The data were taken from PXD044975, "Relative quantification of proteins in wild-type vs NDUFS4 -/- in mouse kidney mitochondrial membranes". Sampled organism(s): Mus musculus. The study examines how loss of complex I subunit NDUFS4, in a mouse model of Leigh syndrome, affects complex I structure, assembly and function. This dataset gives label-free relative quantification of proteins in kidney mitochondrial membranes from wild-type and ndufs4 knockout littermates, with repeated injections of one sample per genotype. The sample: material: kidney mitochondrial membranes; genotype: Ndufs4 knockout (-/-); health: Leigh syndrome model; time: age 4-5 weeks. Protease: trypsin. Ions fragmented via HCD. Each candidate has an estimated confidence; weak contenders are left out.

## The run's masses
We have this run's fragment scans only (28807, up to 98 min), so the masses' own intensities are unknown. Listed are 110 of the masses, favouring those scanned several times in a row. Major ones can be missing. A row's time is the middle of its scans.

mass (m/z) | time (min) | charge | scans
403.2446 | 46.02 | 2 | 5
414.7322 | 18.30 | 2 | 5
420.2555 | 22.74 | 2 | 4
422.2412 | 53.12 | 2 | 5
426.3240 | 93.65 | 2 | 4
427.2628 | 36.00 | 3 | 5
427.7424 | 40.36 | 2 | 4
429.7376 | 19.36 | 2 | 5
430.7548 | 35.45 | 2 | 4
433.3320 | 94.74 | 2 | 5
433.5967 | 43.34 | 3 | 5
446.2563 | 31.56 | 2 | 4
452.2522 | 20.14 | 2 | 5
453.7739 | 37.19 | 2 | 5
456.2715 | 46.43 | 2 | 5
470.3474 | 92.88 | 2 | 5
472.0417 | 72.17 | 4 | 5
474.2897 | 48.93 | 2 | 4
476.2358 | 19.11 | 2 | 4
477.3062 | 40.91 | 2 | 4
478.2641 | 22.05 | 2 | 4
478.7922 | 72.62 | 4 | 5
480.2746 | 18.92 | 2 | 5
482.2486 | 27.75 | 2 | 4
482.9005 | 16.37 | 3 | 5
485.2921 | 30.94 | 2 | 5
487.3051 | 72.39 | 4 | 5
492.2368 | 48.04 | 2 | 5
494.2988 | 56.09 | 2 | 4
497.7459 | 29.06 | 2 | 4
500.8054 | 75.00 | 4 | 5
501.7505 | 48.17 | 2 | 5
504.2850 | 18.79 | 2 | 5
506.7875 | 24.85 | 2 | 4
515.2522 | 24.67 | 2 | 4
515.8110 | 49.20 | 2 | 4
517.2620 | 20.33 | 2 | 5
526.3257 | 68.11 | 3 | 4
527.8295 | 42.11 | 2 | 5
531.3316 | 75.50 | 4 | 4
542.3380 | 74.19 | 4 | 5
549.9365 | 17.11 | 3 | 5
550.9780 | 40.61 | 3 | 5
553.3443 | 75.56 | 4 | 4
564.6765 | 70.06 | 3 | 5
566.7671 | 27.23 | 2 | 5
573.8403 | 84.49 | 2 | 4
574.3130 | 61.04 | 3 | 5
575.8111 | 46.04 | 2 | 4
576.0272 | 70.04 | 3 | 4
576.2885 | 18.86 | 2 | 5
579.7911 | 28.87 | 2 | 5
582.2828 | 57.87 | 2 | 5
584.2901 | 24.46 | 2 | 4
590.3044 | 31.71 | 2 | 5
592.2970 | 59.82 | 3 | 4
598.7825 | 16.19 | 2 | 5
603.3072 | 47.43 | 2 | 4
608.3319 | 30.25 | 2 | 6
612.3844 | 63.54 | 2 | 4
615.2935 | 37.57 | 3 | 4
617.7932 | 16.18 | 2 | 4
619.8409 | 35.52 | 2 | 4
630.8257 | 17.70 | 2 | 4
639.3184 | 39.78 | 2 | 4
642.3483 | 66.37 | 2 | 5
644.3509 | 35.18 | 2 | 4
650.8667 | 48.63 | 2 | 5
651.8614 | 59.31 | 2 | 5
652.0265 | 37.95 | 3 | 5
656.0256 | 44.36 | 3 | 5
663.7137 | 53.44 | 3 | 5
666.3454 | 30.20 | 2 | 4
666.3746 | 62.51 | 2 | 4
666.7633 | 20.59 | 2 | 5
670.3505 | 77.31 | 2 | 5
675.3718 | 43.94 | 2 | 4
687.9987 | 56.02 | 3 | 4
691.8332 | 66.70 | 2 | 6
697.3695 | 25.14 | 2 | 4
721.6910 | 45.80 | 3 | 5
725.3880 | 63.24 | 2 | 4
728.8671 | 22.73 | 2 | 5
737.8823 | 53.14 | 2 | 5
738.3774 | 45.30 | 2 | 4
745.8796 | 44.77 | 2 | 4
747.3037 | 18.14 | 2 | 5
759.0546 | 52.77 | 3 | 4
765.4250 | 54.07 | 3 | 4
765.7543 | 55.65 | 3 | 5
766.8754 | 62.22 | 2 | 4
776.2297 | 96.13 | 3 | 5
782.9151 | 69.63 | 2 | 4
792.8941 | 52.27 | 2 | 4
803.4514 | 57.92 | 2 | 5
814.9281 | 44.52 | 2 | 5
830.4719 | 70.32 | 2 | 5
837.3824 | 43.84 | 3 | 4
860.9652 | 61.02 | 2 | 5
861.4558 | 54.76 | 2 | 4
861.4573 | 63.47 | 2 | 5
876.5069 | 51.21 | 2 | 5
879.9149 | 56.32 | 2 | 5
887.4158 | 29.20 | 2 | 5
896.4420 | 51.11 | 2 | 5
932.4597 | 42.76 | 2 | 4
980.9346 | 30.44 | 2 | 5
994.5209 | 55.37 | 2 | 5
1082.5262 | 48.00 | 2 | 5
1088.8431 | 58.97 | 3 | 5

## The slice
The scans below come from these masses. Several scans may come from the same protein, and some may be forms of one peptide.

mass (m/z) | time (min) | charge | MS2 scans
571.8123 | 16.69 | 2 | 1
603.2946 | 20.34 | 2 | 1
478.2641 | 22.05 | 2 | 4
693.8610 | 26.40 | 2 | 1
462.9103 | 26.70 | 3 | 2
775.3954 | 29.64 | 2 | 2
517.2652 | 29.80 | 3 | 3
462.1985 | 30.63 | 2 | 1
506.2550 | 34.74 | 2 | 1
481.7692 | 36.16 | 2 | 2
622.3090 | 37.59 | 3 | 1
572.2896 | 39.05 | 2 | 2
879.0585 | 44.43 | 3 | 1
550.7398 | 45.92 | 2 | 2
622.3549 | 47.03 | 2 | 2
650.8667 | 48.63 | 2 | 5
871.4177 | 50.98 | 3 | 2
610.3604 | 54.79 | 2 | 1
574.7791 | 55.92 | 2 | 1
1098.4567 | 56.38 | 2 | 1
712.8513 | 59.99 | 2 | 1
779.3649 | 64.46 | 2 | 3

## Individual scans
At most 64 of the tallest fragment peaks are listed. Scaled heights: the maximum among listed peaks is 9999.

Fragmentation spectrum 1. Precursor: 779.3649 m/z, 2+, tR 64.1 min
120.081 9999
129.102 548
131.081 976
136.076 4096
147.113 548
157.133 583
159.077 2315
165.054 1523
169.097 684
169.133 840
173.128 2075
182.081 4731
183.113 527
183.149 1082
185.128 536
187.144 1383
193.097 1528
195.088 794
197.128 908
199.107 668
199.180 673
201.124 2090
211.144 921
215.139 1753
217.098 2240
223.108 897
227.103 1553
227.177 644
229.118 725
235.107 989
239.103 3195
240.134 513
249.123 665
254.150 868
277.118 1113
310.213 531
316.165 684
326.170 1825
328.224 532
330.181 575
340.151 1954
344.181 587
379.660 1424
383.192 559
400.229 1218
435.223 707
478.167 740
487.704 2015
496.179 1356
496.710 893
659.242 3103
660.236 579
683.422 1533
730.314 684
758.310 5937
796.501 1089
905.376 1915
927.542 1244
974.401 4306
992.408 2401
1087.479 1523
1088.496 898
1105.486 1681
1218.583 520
Fragment matches:
182.081  y1 +Y
239.103  y2 +G
340.151  y3 +T
195.088  b2 +HG
496.179  b5 +GED
659.242  b6 +Y
758.310  b7 +V
379.660  b7 2+
905.376  b8 +F
992.408  b9 +S
496.710  b9 2+
1105.486  b10 +L
1218.583  b11 +L
435.223  y4-H2O
478.167  b5-H2O
974.401  b9-H2O
487.704  b9-H2O 2+
1087.479  b10-H2O
730.314  a7
131.081  TG-CO internal
159.077  TG internal
173.128  SL-CO internal
183.113  SL-H2O internal
187.144  LT-CO internal
197.128  LT-H2O internal
199.180  LL-CO internal
201.124  SL internal
215.139  LT internal
217.098  FS-H2O internal
227.177  LL internal
235.107  FS internal
310.213  LLT-H2O internal
328.224  LLT internal
120.081  Imm-F
136.076  Imm-Y
Top hit: HGGEDYVFSLLTGY
Posterior probability: 0.99
Protein: Cytochrome c1, heme protein, mitochondrial (Cyc1, Q9D0M3)

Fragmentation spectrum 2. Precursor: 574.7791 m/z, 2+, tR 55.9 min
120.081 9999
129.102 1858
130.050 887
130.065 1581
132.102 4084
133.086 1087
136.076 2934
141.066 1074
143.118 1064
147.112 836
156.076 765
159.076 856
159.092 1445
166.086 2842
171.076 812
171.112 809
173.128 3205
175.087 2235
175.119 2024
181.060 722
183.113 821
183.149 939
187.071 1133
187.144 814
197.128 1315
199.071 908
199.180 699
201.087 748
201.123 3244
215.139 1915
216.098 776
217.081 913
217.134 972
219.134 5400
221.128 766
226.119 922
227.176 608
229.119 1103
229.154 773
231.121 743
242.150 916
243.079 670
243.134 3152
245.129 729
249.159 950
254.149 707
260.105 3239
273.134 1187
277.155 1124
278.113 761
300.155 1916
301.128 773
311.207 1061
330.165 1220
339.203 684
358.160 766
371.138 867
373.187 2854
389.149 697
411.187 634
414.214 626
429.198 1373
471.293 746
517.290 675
Fragment matches:
132.102  y1 +L
219.134  y2 +S
187.071  b2 +AD
300.155  b3 +L
429.198  b4 +E
201.123  y2-H2O
330.165  y3-H2O
411.187  b4-H2O
159.076  a2
358.160  DLE internal
371.138  EMQ-H2O internal
373.187  MQI internal
389.149  EMQ internal
Top hit: ADLEMQIESL
Posterior probability: 0.99
Protein: Keratin, type I cytoskeletal 10 (KRT10, P13645, Homo sapiens) (or a close relative), a common contaminant

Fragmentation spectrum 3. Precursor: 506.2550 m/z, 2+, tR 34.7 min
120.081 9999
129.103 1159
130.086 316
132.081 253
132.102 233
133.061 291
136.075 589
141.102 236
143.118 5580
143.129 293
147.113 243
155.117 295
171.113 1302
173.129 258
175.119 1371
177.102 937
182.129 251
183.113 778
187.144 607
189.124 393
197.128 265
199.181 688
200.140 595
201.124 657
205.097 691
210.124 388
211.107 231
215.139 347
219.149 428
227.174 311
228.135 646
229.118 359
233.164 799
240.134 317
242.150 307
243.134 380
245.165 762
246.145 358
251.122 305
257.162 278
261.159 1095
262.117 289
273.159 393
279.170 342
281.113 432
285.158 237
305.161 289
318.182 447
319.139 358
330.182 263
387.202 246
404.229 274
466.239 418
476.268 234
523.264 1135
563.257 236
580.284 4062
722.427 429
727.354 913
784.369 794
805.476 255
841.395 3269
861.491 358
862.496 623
Fragment matches:
175.119  y1 +R
466.239  y4 +GSF
523.264  y5 +G
580.284  y6 +G
727.354  y7 +F
784.369  y8 +G
841.395  y9 +G
171.113  b2 +GL
228.135  b3 +G
285.158  b4 +G
305.161  y2-NH3
563.257  y6-NH3
210.124  b3-H2O
143.118  a2
200.140  a3
257.162  a4
177.102  GF-CO internal
205.097  GF internal
262.117  GGF internal
319.139  GGFG internal
120.081  Imm-F
Top hit: GLGGFGGGSFR
Posterior probability: 0.99
Protein: Keratin, type I cytoskeletal 10 (KRT10, P13645, Homo sapiens) (or a close relative), a common contaminant

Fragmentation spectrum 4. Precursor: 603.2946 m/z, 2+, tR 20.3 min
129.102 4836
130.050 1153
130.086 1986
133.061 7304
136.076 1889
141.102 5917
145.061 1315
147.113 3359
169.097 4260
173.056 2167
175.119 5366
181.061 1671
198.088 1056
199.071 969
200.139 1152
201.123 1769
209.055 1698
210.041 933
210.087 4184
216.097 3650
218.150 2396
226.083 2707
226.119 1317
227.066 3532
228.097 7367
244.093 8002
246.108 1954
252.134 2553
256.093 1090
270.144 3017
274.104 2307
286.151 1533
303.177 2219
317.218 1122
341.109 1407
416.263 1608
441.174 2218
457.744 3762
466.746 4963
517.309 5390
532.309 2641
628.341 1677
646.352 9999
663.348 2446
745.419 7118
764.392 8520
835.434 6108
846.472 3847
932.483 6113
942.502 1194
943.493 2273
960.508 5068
Fragment matches:
147.113  y1 +K
218.150  y2 +A
317.218  y3 +V
532.309  y5 +SQ
663.348  y6 +M
764.392  y7 +T
835.434  y8 +A
932.483  y9 +P
466.746  y9 2+
173.056  b2 +DG
274.104  b3 +T
129.102  y1-H2O
130.086  y1-NH3
200.139  y2-H2O
201.123  y2-NH3
457.744  y9-H2O 2+
256.093  b3-H2O
145.061  a2
246.108  a3
252.134  TPA-H2O internal
270.144  TPA internal
Top hit: DGTPATMSQVAK
Posterior probability: 0.99
Protein: Cytochrome c1, heme protein, mitochondrial (Cyc1, Q9D0M3)

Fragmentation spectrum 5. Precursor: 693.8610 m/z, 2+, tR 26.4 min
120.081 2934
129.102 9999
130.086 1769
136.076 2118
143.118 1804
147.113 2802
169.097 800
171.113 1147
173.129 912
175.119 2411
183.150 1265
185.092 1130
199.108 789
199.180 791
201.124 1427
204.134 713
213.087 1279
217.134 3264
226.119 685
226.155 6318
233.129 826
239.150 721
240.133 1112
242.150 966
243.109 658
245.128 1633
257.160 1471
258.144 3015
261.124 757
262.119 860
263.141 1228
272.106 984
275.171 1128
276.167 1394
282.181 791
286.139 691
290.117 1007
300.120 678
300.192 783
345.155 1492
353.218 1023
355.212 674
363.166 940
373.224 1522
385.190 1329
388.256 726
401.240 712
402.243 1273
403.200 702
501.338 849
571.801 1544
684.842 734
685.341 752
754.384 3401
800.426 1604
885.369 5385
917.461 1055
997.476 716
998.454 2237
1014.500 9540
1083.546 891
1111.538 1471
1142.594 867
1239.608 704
Fragment matches:
175.119  y1 +R
754.384  y7
1014.500  y9 +PY
1142.594  y10 +K
571.801  y10 2+
245.128  b2 +FP
373.224  b3 +K
997.476  y9-NH3
355.212  b3-H2O
217.134  a2
120.081  Imm-F
136.076  Imm-Y
Top hit: FPKPYPNPEAAR
Posterior probability: 0.80
Protein: Cytochrome c1, heme protein, mitochondrial (Cyc1, Q9D0M3), if the peptide is right

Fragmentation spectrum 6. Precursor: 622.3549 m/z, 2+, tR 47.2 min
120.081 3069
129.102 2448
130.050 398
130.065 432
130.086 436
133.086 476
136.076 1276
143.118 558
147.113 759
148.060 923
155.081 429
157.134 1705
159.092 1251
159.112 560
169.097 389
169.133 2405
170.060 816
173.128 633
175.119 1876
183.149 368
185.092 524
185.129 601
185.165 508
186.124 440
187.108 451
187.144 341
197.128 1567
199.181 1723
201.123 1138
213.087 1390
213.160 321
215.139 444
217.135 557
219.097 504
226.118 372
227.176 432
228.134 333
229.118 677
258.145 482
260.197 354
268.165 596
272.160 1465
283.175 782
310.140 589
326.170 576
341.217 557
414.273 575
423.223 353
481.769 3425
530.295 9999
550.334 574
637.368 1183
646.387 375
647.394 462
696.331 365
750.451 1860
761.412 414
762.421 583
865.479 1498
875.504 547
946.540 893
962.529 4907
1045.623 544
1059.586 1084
Fragment matches:
175.119  y1 +R
550.334  y4 +YIV
637.368  y5 +S
750.451  y6 +L
865.479  y7 +D
962.529  y8 +P
481.769  y8 2+
1059.586  y9 +P
530.295  y9 2+
185.129  b2 +AL
157.134  a2
173.128  LS-CO internal
185.092  PD-CO internal
185.165  IV-CO internal
201.123  LS internal
213.087  PD internal
213.160  IV internal
229.118  DL internal
310.140  PPD internal
326.170  PDL internal
423.223  LPPD internal
136.076  Imm-Y
Top hit: ALPPDLSYIVR
Posterior probability: 0.99
Protein: Cytochrome c1, heme protein, mitochondrial (Cyc1, Q9D0M3)

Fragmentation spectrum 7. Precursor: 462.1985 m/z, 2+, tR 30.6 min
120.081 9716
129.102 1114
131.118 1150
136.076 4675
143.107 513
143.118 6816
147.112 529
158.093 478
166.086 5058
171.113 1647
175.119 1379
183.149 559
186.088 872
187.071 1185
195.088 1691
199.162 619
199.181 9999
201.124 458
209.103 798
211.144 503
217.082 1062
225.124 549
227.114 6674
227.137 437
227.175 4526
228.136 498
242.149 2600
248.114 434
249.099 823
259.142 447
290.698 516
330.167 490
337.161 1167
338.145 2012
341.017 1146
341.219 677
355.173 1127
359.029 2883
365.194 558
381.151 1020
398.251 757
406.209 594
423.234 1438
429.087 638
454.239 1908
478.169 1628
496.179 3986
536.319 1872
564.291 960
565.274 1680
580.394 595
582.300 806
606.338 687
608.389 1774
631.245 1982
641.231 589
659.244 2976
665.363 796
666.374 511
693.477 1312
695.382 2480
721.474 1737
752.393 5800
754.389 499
Relative to scan 1, the neutral mass is about 634.33 Da lighter. Shared peaks include that scan's b2, b5 and b6.
Fragment matches:
166.086  y1 +F
195.088  b2 +HG
381.151  b4 +GE
496.179  b5 +D
659.244  b6 +Y
478.169  b5-H2O
641.231  b6-H2O
631.245  a6
120.081  Imm-F
136.076  Imm-Y
Top hit: HGGEDYVF
Posterior probability: 0.98
Protein: Cytochrome c1, heme protein, mitochondrial (Cyc1, Q9D0M3)

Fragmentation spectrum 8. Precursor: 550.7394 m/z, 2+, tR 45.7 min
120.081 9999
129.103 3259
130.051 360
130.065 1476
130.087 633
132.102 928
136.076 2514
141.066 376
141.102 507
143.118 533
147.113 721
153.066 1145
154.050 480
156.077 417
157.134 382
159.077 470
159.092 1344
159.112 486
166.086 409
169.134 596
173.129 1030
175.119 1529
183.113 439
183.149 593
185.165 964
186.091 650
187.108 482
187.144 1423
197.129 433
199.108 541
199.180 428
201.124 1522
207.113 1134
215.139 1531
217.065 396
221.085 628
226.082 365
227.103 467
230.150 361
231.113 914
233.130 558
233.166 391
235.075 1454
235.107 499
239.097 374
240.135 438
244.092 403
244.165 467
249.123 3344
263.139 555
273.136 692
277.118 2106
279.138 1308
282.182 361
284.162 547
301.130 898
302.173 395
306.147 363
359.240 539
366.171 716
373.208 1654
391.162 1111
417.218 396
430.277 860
Fragment matches:
132.102  y1 +I
279.138  y2 +M(ox)
366.171  y3 +S
277.118  b2 +FE
391.162  b3 +N
215.139  y2-CH4SO
302.173  y3-CH4SO
373.208  y4-CH4SO
249.123  a2
120.081  Imm-F
159.092  Imm-W
Top hit: FENWSASM(ox)I
Posterior probability: 0.45
Protein: Cytochrome c oxidase subunit 2 (Mtco2, P00405), if the peptide is right

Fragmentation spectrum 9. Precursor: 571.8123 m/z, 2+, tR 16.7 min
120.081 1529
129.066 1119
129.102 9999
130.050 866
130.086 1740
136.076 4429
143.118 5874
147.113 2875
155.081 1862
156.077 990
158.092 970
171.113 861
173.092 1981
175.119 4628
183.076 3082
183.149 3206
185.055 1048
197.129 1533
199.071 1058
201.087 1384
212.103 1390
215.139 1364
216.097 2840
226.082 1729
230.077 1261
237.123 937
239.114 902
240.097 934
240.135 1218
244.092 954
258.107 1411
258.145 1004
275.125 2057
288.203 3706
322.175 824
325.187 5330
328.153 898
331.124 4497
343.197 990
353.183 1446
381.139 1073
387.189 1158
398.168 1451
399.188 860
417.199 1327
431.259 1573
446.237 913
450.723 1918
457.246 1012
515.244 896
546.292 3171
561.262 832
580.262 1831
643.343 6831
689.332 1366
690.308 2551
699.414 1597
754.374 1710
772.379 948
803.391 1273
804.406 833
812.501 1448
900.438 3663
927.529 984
Fragment matches:
175.119  y1 +R
288.203  y2 +L
699.414  y6
812.501  y7 +L
927.529  y8 +D
216.097  b2 +TN
331.124  b3 +D
158.092  y1-NH3
457.246  y4-NH3
199.071  b2-NH3
Top hit: TNDLKPGELR
Posterior probability: 0.99
Protein: Cytochrome c oxidase subunit 2 (Mtco2, P00405)

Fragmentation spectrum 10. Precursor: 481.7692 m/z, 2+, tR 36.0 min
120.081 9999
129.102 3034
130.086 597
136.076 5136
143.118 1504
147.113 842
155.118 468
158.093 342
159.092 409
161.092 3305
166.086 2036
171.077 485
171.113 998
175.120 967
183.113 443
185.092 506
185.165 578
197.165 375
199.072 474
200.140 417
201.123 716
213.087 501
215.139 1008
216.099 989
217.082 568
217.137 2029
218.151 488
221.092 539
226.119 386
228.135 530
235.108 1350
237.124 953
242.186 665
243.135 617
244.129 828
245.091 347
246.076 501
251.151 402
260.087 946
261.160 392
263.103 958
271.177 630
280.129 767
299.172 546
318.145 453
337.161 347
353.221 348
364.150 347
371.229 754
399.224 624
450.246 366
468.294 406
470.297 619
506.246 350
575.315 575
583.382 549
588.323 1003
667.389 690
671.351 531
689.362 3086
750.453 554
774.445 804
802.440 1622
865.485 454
Fragment matches:
175.120  y1 +R
750.453  y6
865.485  y7 +D
213.087  b2 +PD
689.362  b6
158.093  y1-NH3
671.351  b6-H2O
185.092  a2
136.076  Imm-Y
Top hit: PDLSYIVR
Posterior probability: 0.45
Protein: Cytochrome c1, heme protein, mitochondrial (Cyc1, Q9D0M3), if the peptide is right

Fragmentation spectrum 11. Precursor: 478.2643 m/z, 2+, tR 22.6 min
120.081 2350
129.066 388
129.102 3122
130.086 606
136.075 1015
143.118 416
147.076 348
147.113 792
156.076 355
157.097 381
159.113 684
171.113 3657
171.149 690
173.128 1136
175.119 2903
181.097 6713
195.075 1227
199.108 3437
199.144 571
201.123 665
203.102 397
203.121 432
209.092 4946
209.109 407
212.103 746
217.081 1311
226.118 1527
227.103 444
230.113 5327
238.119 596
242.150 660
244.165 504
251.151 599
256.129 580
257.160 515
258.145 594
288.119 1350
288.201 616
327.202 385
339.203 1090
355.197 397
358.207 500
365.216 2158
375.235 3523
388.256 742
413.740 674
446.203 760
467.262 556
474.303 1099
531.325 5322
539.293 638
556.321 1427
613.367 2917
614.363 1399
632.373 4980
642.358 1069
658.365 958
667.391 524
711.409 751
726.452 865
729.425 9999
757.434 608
Fragment matches:
175.119  y1 +R
288.201  y2 +L
375.235  y3 +S
474.303  y4 +V
531.325  y5 +G
632.373  y6 +T
729.425  y7 +P
365.216  y7 2+
413.740  y8 2+ +P
227.103  b2 +EP
358.207  y3-NH3
257.160  y5-H2O 2+
614.363  y6-H2O
711.409  y7-H2O
209.092  b2-H2O
199.108  a2
129.102  GV-CO internal
157.097  GV internal
173.128  SL-CO internal
201.123  SL internal
238.119  PTG-H2O internal
256.129  PTG internal
258.145  TGV internal
355.197  PTGV internal
Top hit: EPPTGVSLR
Posterior probability: 0.99
Protein: Cytochrome c1, heme protein, mitochondrial (Cyc1, Q9D0M3)

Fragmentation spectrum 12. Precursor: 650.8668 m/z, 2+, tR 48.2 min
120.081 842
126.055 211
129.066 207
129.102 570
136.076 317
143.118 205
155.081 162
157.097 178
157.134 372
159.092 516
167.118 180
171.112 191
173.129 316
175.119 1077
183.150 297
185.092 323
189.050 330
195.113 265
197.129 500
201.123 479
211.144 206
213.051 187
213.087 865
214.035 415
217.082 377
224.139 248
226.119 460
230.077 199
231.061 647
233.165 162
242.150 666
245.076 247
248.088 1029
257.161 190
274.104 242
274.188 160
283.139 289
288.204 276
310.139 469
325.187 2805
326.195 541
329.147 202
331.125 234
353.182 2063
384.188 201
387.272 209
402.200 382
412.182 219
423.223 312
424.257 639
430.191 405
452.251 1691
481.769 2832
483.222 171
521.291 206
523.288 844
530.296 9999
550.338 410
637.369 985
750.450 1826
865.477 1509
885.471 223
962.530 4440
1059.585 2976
Relative to scan 6, this peptide measures about 57.02 Da heavier. The peaks in common include that scan's y4, y5, y6, y7, y8, y8 2+, y9 and y9 2+. Moved by the same mass: that scan's b2 to 242.150 (b3 here).
Fragment matches:
175.119  y1 +R
274.188  y2 +V
387.272  y3 +I
550.338  y4 +Y
637.369  y5 +S
750.450  y6 +L
865.477  y7 +D
962.530  y8 +P
481.769  y8 2+
1059.585  y9 +P
530.296  y9 2+
129.066  b2 +GA
242.150  b3 +L
257.161  y2-NH3
521.291  y9-H2O 2+
224.139  b3-H2O
167.118  PP-CO internal
173.129  LS-CO internal
183.150  LP-CO internal
185.092  PD-CO internal
195.113  PP internal
201.123  LS internal
211.144  LP internal
213.087  PD internal
310.139  PPD internal
423.223  LPPD internal
136.076  Imm-Y
Top hit: GALPPDLSYIVR
Posterior probability: 0.99
Protein: Cytochrome c1, heme protein, mitochondrial (Cyc1, Q9D0M3)

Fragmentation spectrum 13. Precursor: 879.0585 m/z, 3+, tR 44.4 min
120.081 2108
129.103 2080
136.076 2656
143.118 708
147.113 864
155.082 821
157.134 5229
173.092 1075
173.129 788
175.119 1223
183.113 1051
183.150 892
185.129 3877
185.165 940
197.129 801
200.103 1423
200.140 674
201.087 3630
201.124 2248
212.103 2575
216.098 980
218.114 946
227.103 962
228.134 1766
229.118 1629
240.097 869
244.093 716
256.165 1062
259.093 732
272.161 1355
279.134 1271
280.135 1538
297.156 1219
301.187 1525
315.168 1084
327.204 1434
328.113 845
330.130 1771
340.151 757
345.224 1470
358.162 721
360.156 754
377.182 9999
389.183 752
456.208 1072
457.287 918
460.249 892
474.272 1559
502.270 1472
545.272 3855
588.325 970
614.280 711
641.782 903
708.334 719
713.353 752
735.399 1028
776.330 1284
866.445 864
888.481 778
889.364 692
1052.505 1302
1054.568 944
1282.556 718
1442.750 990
Fragment matches:
147.113  y1 +K
301.187  y3 +PG
457.287  y4 +R
588.325  y5 +M
735.399  y6 +F
866.445  y7 +M
1052.505  y9 +GE
1282.556  y11 +DD
641.782  y11 2+
776.330  y14 2+ +GPN(deam)
185.129  b2 +AL
256.165  b3 +A
129.103  y1-H2O
889.364  y16-NH3 2+
157.134  a2
328.113  PN(deam)D internal
330.130  AEE internal
340.151  EEV-H2O internal
358.162  EEV internal
120.081  Imm-F
Top hit: ALAEEVEVQDGPN(deam)DDGEMFMRPGK
Posterior probability: 0.85
Protein: Cytochrome c1, heme protein, mitochondrial (Cyc1, Q9D0M3)

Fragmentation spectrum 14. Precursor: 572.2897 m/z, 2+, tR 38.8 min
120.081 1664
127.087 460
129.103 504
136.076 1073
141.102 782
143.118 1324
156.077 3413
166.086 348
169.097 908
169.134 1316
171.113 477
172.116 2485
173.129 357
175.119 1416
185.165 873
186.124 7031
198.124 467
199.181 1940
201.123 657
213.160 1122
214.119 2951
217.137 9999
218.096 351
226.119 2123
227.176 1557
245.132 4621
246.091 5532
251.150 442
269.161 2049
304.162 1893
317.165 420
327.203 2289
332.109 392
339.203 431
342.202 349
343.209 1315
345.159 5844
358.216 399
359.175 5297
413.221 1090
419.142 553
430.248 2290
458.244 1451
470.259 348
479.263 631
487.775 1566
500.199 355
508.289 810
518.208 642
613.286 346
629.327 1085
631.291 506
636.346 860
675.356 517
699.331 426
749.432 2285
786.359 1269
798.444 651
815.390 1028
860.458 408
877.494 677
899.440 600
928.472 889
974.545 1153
Fragment matches:
156.077  y1 +H
269.161  y2 +L
699.331  y6
786.359  y7 +S
899.440  y8 +I
245.132  b2 +ML
358.216  b3 +I
251.150  y2-H2O
217.137  a2
332.109  SED internal
419.142  SSED internal
Top hit: MLISSEDVLH
Posterior probability: 0.99
Protein: Cytochrome c oxidase subunit 2 (Mtco2, P00405)

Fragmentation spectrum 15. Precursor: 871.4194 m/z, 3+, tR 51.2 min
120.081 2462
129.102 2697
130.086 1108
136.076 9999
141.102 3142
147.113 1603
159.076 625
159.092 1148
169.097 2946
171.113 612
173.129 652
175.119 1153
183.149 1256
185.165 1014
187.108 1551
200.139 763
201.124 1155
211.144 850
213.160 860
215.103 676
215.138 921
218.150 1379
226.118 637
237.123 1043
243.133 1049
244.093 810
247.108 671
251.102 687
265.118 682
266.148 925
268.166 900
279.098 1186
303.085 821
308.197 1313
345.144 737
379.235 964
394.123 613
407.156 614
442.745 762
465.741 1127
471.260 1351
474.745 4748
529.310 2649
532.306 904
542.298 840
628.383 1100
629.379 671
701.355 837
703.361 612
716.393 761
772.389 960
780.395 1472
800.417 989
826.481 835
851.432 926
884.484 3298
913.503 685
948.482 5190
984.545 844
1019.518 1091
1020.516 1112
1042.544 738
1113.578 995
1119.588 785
Compared with scan 4, the neutral mass is about 1406.66 Da heavier. The peaks in common include that scan's y1, y2 and y5.
Fragment matches:
147.113  y1 +K
218.150  y2 +A
532.306  y5 +SQV
780.395  y7 +TM(ox)
851.432  y8 +A
948.482  y9 +P
474.745  y9 2+
169.097  b2 +AP
266.148  b3 +P
379.235  b4 +I
542.298  b5 +Y
772.389  b7 +TE
984.545  b9 +VL
1113.578  b10 +E
129.102  y1-H2O
130.086  y1-NH3
200.139  y2-H2O
201.124  y2-NH3
716.393  y7-CH4SO
884.484  y9-CH4SO
442.745  y9-CH4SO 2+
465.741  y9-H2O 2+
141.102  a2
159.076  GT internal
171.113  VA internal
183.149  PI-CO internal
185.165  VL-CO internal
211.144  PI internal
213.160  VL internal
215.138  LE-CO internal
237.123  YT-CO internal
243.133  LE internal
247.108  YT-H2O internal
251.102  YD-CO internal
265.118  YT internal
279.098  YD internal
308.197  PPI internal
394.123  YDD internal
471.260  PPIY internal
701.355  PPIYTE internal
136.076  Imm-Y
Top hit: APPIYTEVLEYDDGTPATM(ox)SQVAK
Posterior probability: 0.99
Protein: Cytochrome c1, heme protein, mitochondrial (Cyc1, Q9D0M3)

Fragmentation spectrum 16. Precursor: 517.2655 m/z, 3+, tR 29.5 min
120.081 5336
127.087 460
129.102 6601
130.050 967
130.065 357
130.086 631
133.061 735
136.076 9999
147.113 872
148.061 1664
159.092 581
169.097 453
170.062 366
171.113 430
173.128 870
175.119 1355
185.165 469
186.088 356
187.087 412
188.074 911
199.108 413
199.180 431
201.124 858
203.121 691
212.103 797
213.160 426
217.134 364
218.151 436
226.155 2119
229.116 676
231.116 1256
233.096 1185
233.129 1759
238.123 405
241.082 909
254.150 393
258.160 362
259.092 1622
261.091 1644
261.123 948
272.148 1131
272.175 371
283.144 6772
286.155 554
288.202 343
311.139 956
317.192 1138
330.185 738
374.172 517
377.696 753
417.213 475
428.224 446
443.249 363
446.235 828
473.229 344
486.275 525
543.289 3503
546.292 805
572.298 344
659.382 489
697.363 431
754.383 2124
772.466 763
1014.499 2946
Fragment matches:
175.119  y1 +R
317.192  y3 +AA
446.235  y4 +E
543.289  y5 +P
272.148  y5 2+
754.383  y7 +PN
377.696  y7 2+
1014.499  y9 +PY
311.139  b2 +YF
428.224  y4-H2O
283.144  a2
212.103  PN internal
226.155  PK internal
233.129  PY-CO internal
261.123  PY internal
697.363  PKPYPN internal
120.081  Imm-F
136.076  Imm-Y
Top hit: YFPKPYPNPEAAR
Posterior probability: 0.99
Protein: Cytochrome c1, heme protein, mitochondrial (Cyc1, Q9D0M3)

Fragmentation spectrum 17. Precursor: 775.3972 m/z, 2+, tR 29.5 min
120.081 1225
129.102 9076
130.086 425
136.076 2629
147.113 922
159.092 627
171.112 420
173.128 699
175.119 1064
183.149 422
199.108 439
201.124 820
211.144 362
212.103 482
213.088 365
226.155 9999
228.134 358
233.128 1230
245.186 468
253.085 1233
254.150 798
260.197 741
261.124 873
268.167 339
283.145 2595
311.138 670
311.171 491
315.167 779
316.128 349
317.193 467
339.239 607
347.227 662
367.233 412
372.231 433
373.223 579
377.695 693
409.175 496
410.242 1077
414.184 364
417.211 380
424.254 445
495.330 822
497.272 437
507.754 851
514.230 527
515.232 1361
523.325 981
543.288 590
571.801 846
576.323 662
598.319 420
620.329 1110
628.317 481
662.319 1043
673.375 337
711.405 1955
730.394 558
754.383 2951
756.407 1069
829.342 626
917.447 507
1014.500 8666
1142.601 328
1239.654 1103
Same neutral mass as scan 16, in a different charge state and at about the same time. Shared peaks include scan 16's b2, y1, y3, y5, y7, y7 2+ and y9.
Fragment matches:
175.119  y1 +R
317.193  y3 +AA
543.288  y5 +PE
754.383  y7 +PN
377.695  y7 2+
917.447  y8 +Y
1014.500  y9 +P
507.754  y9 2+
1142.601  y10 +K
571.801  y10 2+
1239.654  y11 +P
620.329  y11 2+
311.138  b2 +YF
283.145  a2
373.223  FPK internal
120.081  Imm-F
136.076  Imm-Y
Top hit: YFPKPYPNPEAAR
Posterior probability: 0.99
Protein: Cytochrome c1, heme protein, mitochondrial (Cyc1, Q9D0M3)

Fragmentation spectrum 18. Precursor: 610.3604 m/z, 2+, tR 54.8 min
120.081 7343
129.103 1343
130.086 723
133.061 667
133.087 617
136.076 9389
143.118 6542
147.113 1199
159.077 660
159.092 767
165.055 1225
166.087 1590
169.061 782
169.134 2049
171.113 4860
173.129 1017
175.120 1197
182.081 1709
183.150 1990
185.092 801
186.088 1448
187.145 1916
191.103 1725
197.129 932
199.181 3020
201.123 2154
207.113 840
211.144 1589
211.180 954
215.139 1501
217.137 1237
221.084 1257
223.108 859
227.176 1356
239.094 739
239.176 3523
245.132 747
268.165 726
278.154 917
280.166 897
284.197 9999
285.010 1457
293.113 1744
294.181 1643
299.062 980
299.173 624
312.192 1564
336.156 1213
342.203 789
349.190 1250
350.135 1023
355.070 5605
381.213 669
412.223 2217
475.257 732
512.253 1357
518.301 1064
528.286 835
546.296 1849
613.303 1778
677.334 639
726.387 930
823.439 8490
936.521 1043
Fragment matches:
147.113  y1 +K
278.154  y2 +M
349.190  y3 +A
512.253  y4 +Y
613.303  y5 +T
726.387  y6 +L
823.439  y7 +P
412.223  y7 2+
936.521  y8 +L
171.113  b2 +GL
284.197  b3 +L
129.103  y1-H2O
130.086  y1-NH3
143.118  a2
183.150  LP-CO internal
187.145  LT-CO internal
197.129  LT-H2O internal
199.181  LL-CO internal
211.144  LP internal
215.139  LT internal
227.176  LL internal
294.181  PLT-H2O internal
312.192  PLT internal
336.156  TYA internal
475.257  PLTY internal
546.296  PLTYA internal
677.334  PLTYAM internal
136.076  Imm-Y
Top hit: GLLLPLTYAMK
Posterior probability: 0.99
Protein: Cytochrome c1, heme protein, mitochondrial (Cyc1, Q9D0M3)

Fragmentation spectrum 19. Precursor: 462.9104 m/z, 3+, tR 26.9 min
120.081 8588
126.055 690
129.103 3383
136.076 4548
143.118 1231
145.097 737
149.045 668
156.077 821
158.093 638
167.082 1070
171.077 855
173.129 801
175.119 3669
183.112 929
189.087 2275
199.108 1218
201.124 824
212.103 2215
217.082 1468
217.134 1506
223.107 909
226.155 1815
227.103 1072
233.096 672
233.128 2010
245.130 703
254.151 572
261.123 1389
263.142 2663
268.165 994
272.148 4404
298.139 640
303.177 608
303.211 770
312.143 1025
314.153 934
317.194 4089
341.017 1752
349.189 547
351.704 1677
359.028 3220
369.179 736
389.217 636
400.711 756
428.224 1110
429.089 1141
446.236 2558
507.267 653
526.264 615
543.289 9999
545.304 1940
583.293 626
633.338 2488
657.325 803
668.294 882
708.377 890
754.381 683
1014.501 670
Compared with scan 16, the neutral mass is about 163.07 Da lighter. Shared peaks include scan 16's y1, y3, y4, y5, y5 2+, y7 and y9.
Fragment matches:
175.119  y1 +R
317.194  y3 +AA
446.236  y4 +E
543.289  y5 +P
272.148  y5 2+
657.325  y6 +N
754.381  y7 +P
1014.501  y9 +PY
245.130  b2 +FP
633.338  b5 +KPY
158.093  y1-NH3
428.224  y4-H2O
526.264  y5-NH3
263.142  y5-H2O 2+
369.179  y7-NH3 2+
217.134  a2
199.108  PE-CO internal
212.103  PN internal
226.155  PK internal
227.103  PE internal
233.128  PY-CO internal
261.123  PY internal
298.139  PEA internal
389.217  KPY internal
120.081  Imm-F
136.076  Imm-Y
Top hit: FPKPYPNPEAAR
Posterior probability: 0.99
Protein: Cytochrome c1, heme protein, mitochondrial (Cyc1, Q9D0M3)

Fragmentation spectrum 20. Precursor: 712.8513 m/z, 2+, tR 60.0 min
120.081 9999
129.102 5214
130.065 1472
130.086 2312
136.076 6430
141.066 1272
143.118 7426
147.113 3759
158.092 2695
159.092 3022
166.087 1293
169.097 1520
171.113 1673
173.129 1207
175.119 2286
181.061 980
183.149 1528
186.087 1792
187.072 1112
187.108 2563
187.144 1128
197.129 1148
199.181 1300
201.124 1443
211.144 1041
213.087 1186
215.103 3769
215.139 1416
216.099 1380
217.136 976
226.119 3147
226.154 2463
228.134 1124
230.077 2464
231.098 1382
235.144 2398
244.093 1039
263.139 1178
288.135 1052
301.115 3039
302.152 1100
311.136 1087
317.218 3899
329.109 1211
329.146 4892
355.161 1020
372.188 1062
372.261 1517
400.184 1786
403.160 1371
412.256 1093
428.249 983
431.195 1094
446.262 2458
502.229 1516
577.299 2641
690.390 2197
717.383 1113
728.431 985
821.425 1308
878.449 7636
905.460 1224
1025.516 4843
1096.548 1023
Fragment matches:
147.113  y1 +K
317.218  y3 +GL
446.262  y4 +E
577.299  y5 +M
690.390  y6 +L
821.425  y7 +M
878.449  y8 +G
1025.516  y9 +F
1096.548  y10 +A
215.103  b2 +VD
329.146  b3 +N
400.184  b4 +A
129.102  y1-H2O
130.086  y1-NH3
428.249  y4-H2O
311.136  b3-H2O
187.108  a2
372.188  a4
143.118  GL-CO internal
158.092  NA-CO internal
171.113  GL internal
186.087  NA internal
187.072  EG internal
230.077  DN internal
301.115  DNA internal
302.152  GML internal
431.195  LMEG internal
120.081  Imm-F
Top hit: VDNAFGMLMEGLK
Posterior probability: 0.99
Protein: Ectonucleotide pyrophosphatase/phosphodiesterase family member 3 (Enpp3, Q6DYE8)

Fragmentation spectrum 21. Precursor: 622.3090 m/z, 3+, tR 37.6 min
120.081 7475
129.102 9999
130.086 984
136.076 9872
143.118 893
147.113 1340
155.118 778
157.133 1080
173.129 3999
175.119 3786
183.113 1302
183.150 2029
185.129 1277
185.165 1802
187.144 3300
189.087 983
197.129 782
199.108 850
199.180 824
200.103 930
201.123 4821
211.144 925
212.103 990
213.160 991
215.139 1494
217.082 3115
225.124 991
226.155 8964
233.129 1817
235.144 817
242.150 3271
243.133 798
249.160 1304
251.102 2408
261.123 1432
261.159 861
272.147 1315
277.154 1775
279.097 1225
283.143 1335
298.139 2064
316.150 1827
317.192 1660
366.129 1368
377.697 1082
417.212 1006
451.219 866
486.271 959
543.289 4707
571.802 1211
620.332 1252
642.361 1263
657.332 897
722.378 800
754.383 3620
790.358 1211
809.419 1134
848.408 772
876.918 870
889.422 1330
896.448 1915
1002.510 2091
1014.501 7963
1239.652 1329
Relative to scan 17, this peptide measures about 315.13 Da heavier. The peaks in common include that scan's y3, y5, y7, y7 2+, y9, y10 2+, y11 and y11 2+.
Fragment matches:
175.119  y1 +R
317.192  y3 +AA
543.289  y5 +PE
272.147  y5 2+
657.332  y6 +N
754.383  y7 +P
377.697  y7 2+
1014.501  y9 +PY
571.802  y10 2+ +K
1239.652  y11 +P
620.332  y11 2+
201.123  b2 +LS
316.150  b3 +D
183.113  b2-H2O
298.139  b3-H2O
417.212  b7-H2O 2+
173.129  a2
212.103  PN internal
226.155  PK internal
233.129  PY-CO internal
251.102  DY-CO internal
261.123  PY internal
279.097  DY internal
366.129  SDY internal
486.271  PKPY internal
120.081  Imm-F
136.076  Imm-Y
Top hit: LSDYFPKPYPNPEAAR
Posterior probability: 0.90
Protein: Cytochrome c1, heme protein, mitochondrial (Cyc1, Q9D0M3)

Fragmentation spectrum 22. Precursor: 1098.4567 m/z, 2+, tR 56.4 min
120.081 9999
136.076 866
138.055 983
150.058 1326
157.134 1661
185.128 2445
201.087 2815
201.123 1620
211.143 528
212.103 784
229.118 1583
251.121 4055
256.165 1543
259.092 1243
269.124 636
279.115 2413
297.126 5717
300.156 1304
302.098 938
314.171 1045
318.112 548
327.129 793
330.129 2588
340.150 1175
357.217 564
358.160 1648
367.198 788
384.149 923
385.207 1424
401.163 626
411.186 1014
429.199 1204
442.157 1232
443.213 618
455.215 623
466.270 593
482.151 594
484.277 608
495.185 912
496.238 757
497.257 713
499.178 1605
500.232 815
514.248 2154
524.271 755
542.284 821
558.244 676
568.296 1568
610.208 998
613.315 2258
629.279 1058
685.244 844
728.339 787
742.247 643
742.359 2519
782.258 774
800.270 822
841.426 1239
Fragment matches:
150.058  y1 +M
297.126  y2 +F
185.128  b2 +AL
256.165  b3 +A
385.207  b4 +E
514.248  b5 +E
613.315  b6 +V
742.359  b7 +E
841.426  b8 +V
279.115  y2-H2O
367.198  b4-H2O
496.238  b5-H2O
157.134  a2
201.087  AE internal
201.123  EV-CO internal
212.103  PN internal
229.118  EV internal
259.092  EE internal
269.124  GPN internal
302.098  DGE internal
314.171  LAE internal
318.112  GEM internal
327.129  PND internal
330.129  AEE internal
340.150  EEV-H2O internal
358.160  EEV internal
384.149  DGPN internal
429.199  AEEV internal
442.157  PNDD internal
443.213  LAEE internal
499.178  PNDDG internal
120.081  Imm-F
Top hit: ALAEEVEVQDGPNDDGEMFM
Posterior probability: 0.90
Protein: Cytochrome c1, heme protein, mitochondrial (Cyc1, Q9D0M3)

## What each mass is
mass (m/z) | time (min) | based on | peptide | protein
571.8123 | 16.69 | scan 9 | TNDLKPGELR | Mtco2
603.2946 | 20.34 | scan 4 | DGTPATMSQVAK | Cyc1
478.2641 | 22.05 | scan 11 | EPPTGVSLR | Cyc1
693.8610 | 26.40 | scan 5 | FPKPYPNPEAAR (uncertain) | Cyc1, if the peptide is right
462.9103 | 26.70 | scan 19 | FPKPYPNPEAAR | Cyc1
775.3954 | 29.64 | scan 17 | YFPKPYPNPEAAR | Cyc1
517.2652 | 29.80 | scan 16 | YFPKPYPNPEAAR | Cyc1
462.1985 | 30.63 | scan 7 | HGGEDYVF | Cyc1
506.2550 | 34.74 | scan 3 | GLGGFGGGSFR | KRT10 of Homo sapiens (or a close relative), a contaminant
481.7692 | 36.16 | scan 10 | PDLSYIVR (only a guess) | Cyc1, if the peptide is right
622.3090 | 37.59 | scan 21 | LSDYFPKPYPNPEAAR | Cyc1
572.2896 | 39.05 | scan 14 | MLISSEDVLH | Mtco2
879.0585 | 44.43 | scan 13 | ALAEEVEVQDGPN(deam)DDGEMFMRPGK | Cyc1
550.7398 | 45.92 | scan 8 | FENWSASM(ox)I (only a guess) | Mtco2, if the peptide is right
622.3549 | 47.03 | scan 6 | ALPPDLSYIVR | Cyc1
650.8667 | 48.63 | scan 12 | GALPPDLSYIVR | Cyc1
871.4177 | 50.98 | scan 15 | APPIYTEVLEYDDGTPATM(ox)SQVAK | Cyc1
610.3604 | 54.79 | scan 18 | GLLLPLTYAMK | Cyc1
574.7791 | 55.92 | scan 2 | ADLEMQIESL | KRT10 of Homo sapiens (or a close relative), a contaminant
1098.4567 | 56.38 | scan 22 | ALAEEVEVQDGPNDDGEMFM | Cyc1
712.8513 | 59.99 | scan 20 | VDNAFGMLMEGLK | Enpp3
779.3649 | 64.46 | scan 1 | HGGEDYVFSLLTGY | Cyc1

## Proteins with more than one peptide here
- Scans 1, 4, 6, 7, 11, 12, 13, 15, 16, 17, 18, 19, 21 and 22: 13 peptides of Cytochrome c1, heme protein, mitochondrial (Cyc1, Q9D0M3). These scans cover residues 147-186, 191-202, 205-218, 220-228, 245-268 and 297-307 of its 325 residues. Scans 5 and 10 may belong here too.
- Scans 2 and 3: 2 peptides of Keratin, type I cytoskeletal 10 (KRT10, P13645, Homo sapiens), a common contaminant. These scans cover residues 76-86 and 267-276 of its 584 residues. 1 of the peptides could also come from a close relative.
- Scans 9 and 14: 2 peptides of Cytochrome c oxidase subunit 2 (Mtco2, P00405). These scans cover residues 125-134 and 152-161 of its 227 residues. Scan 8 may belong here too.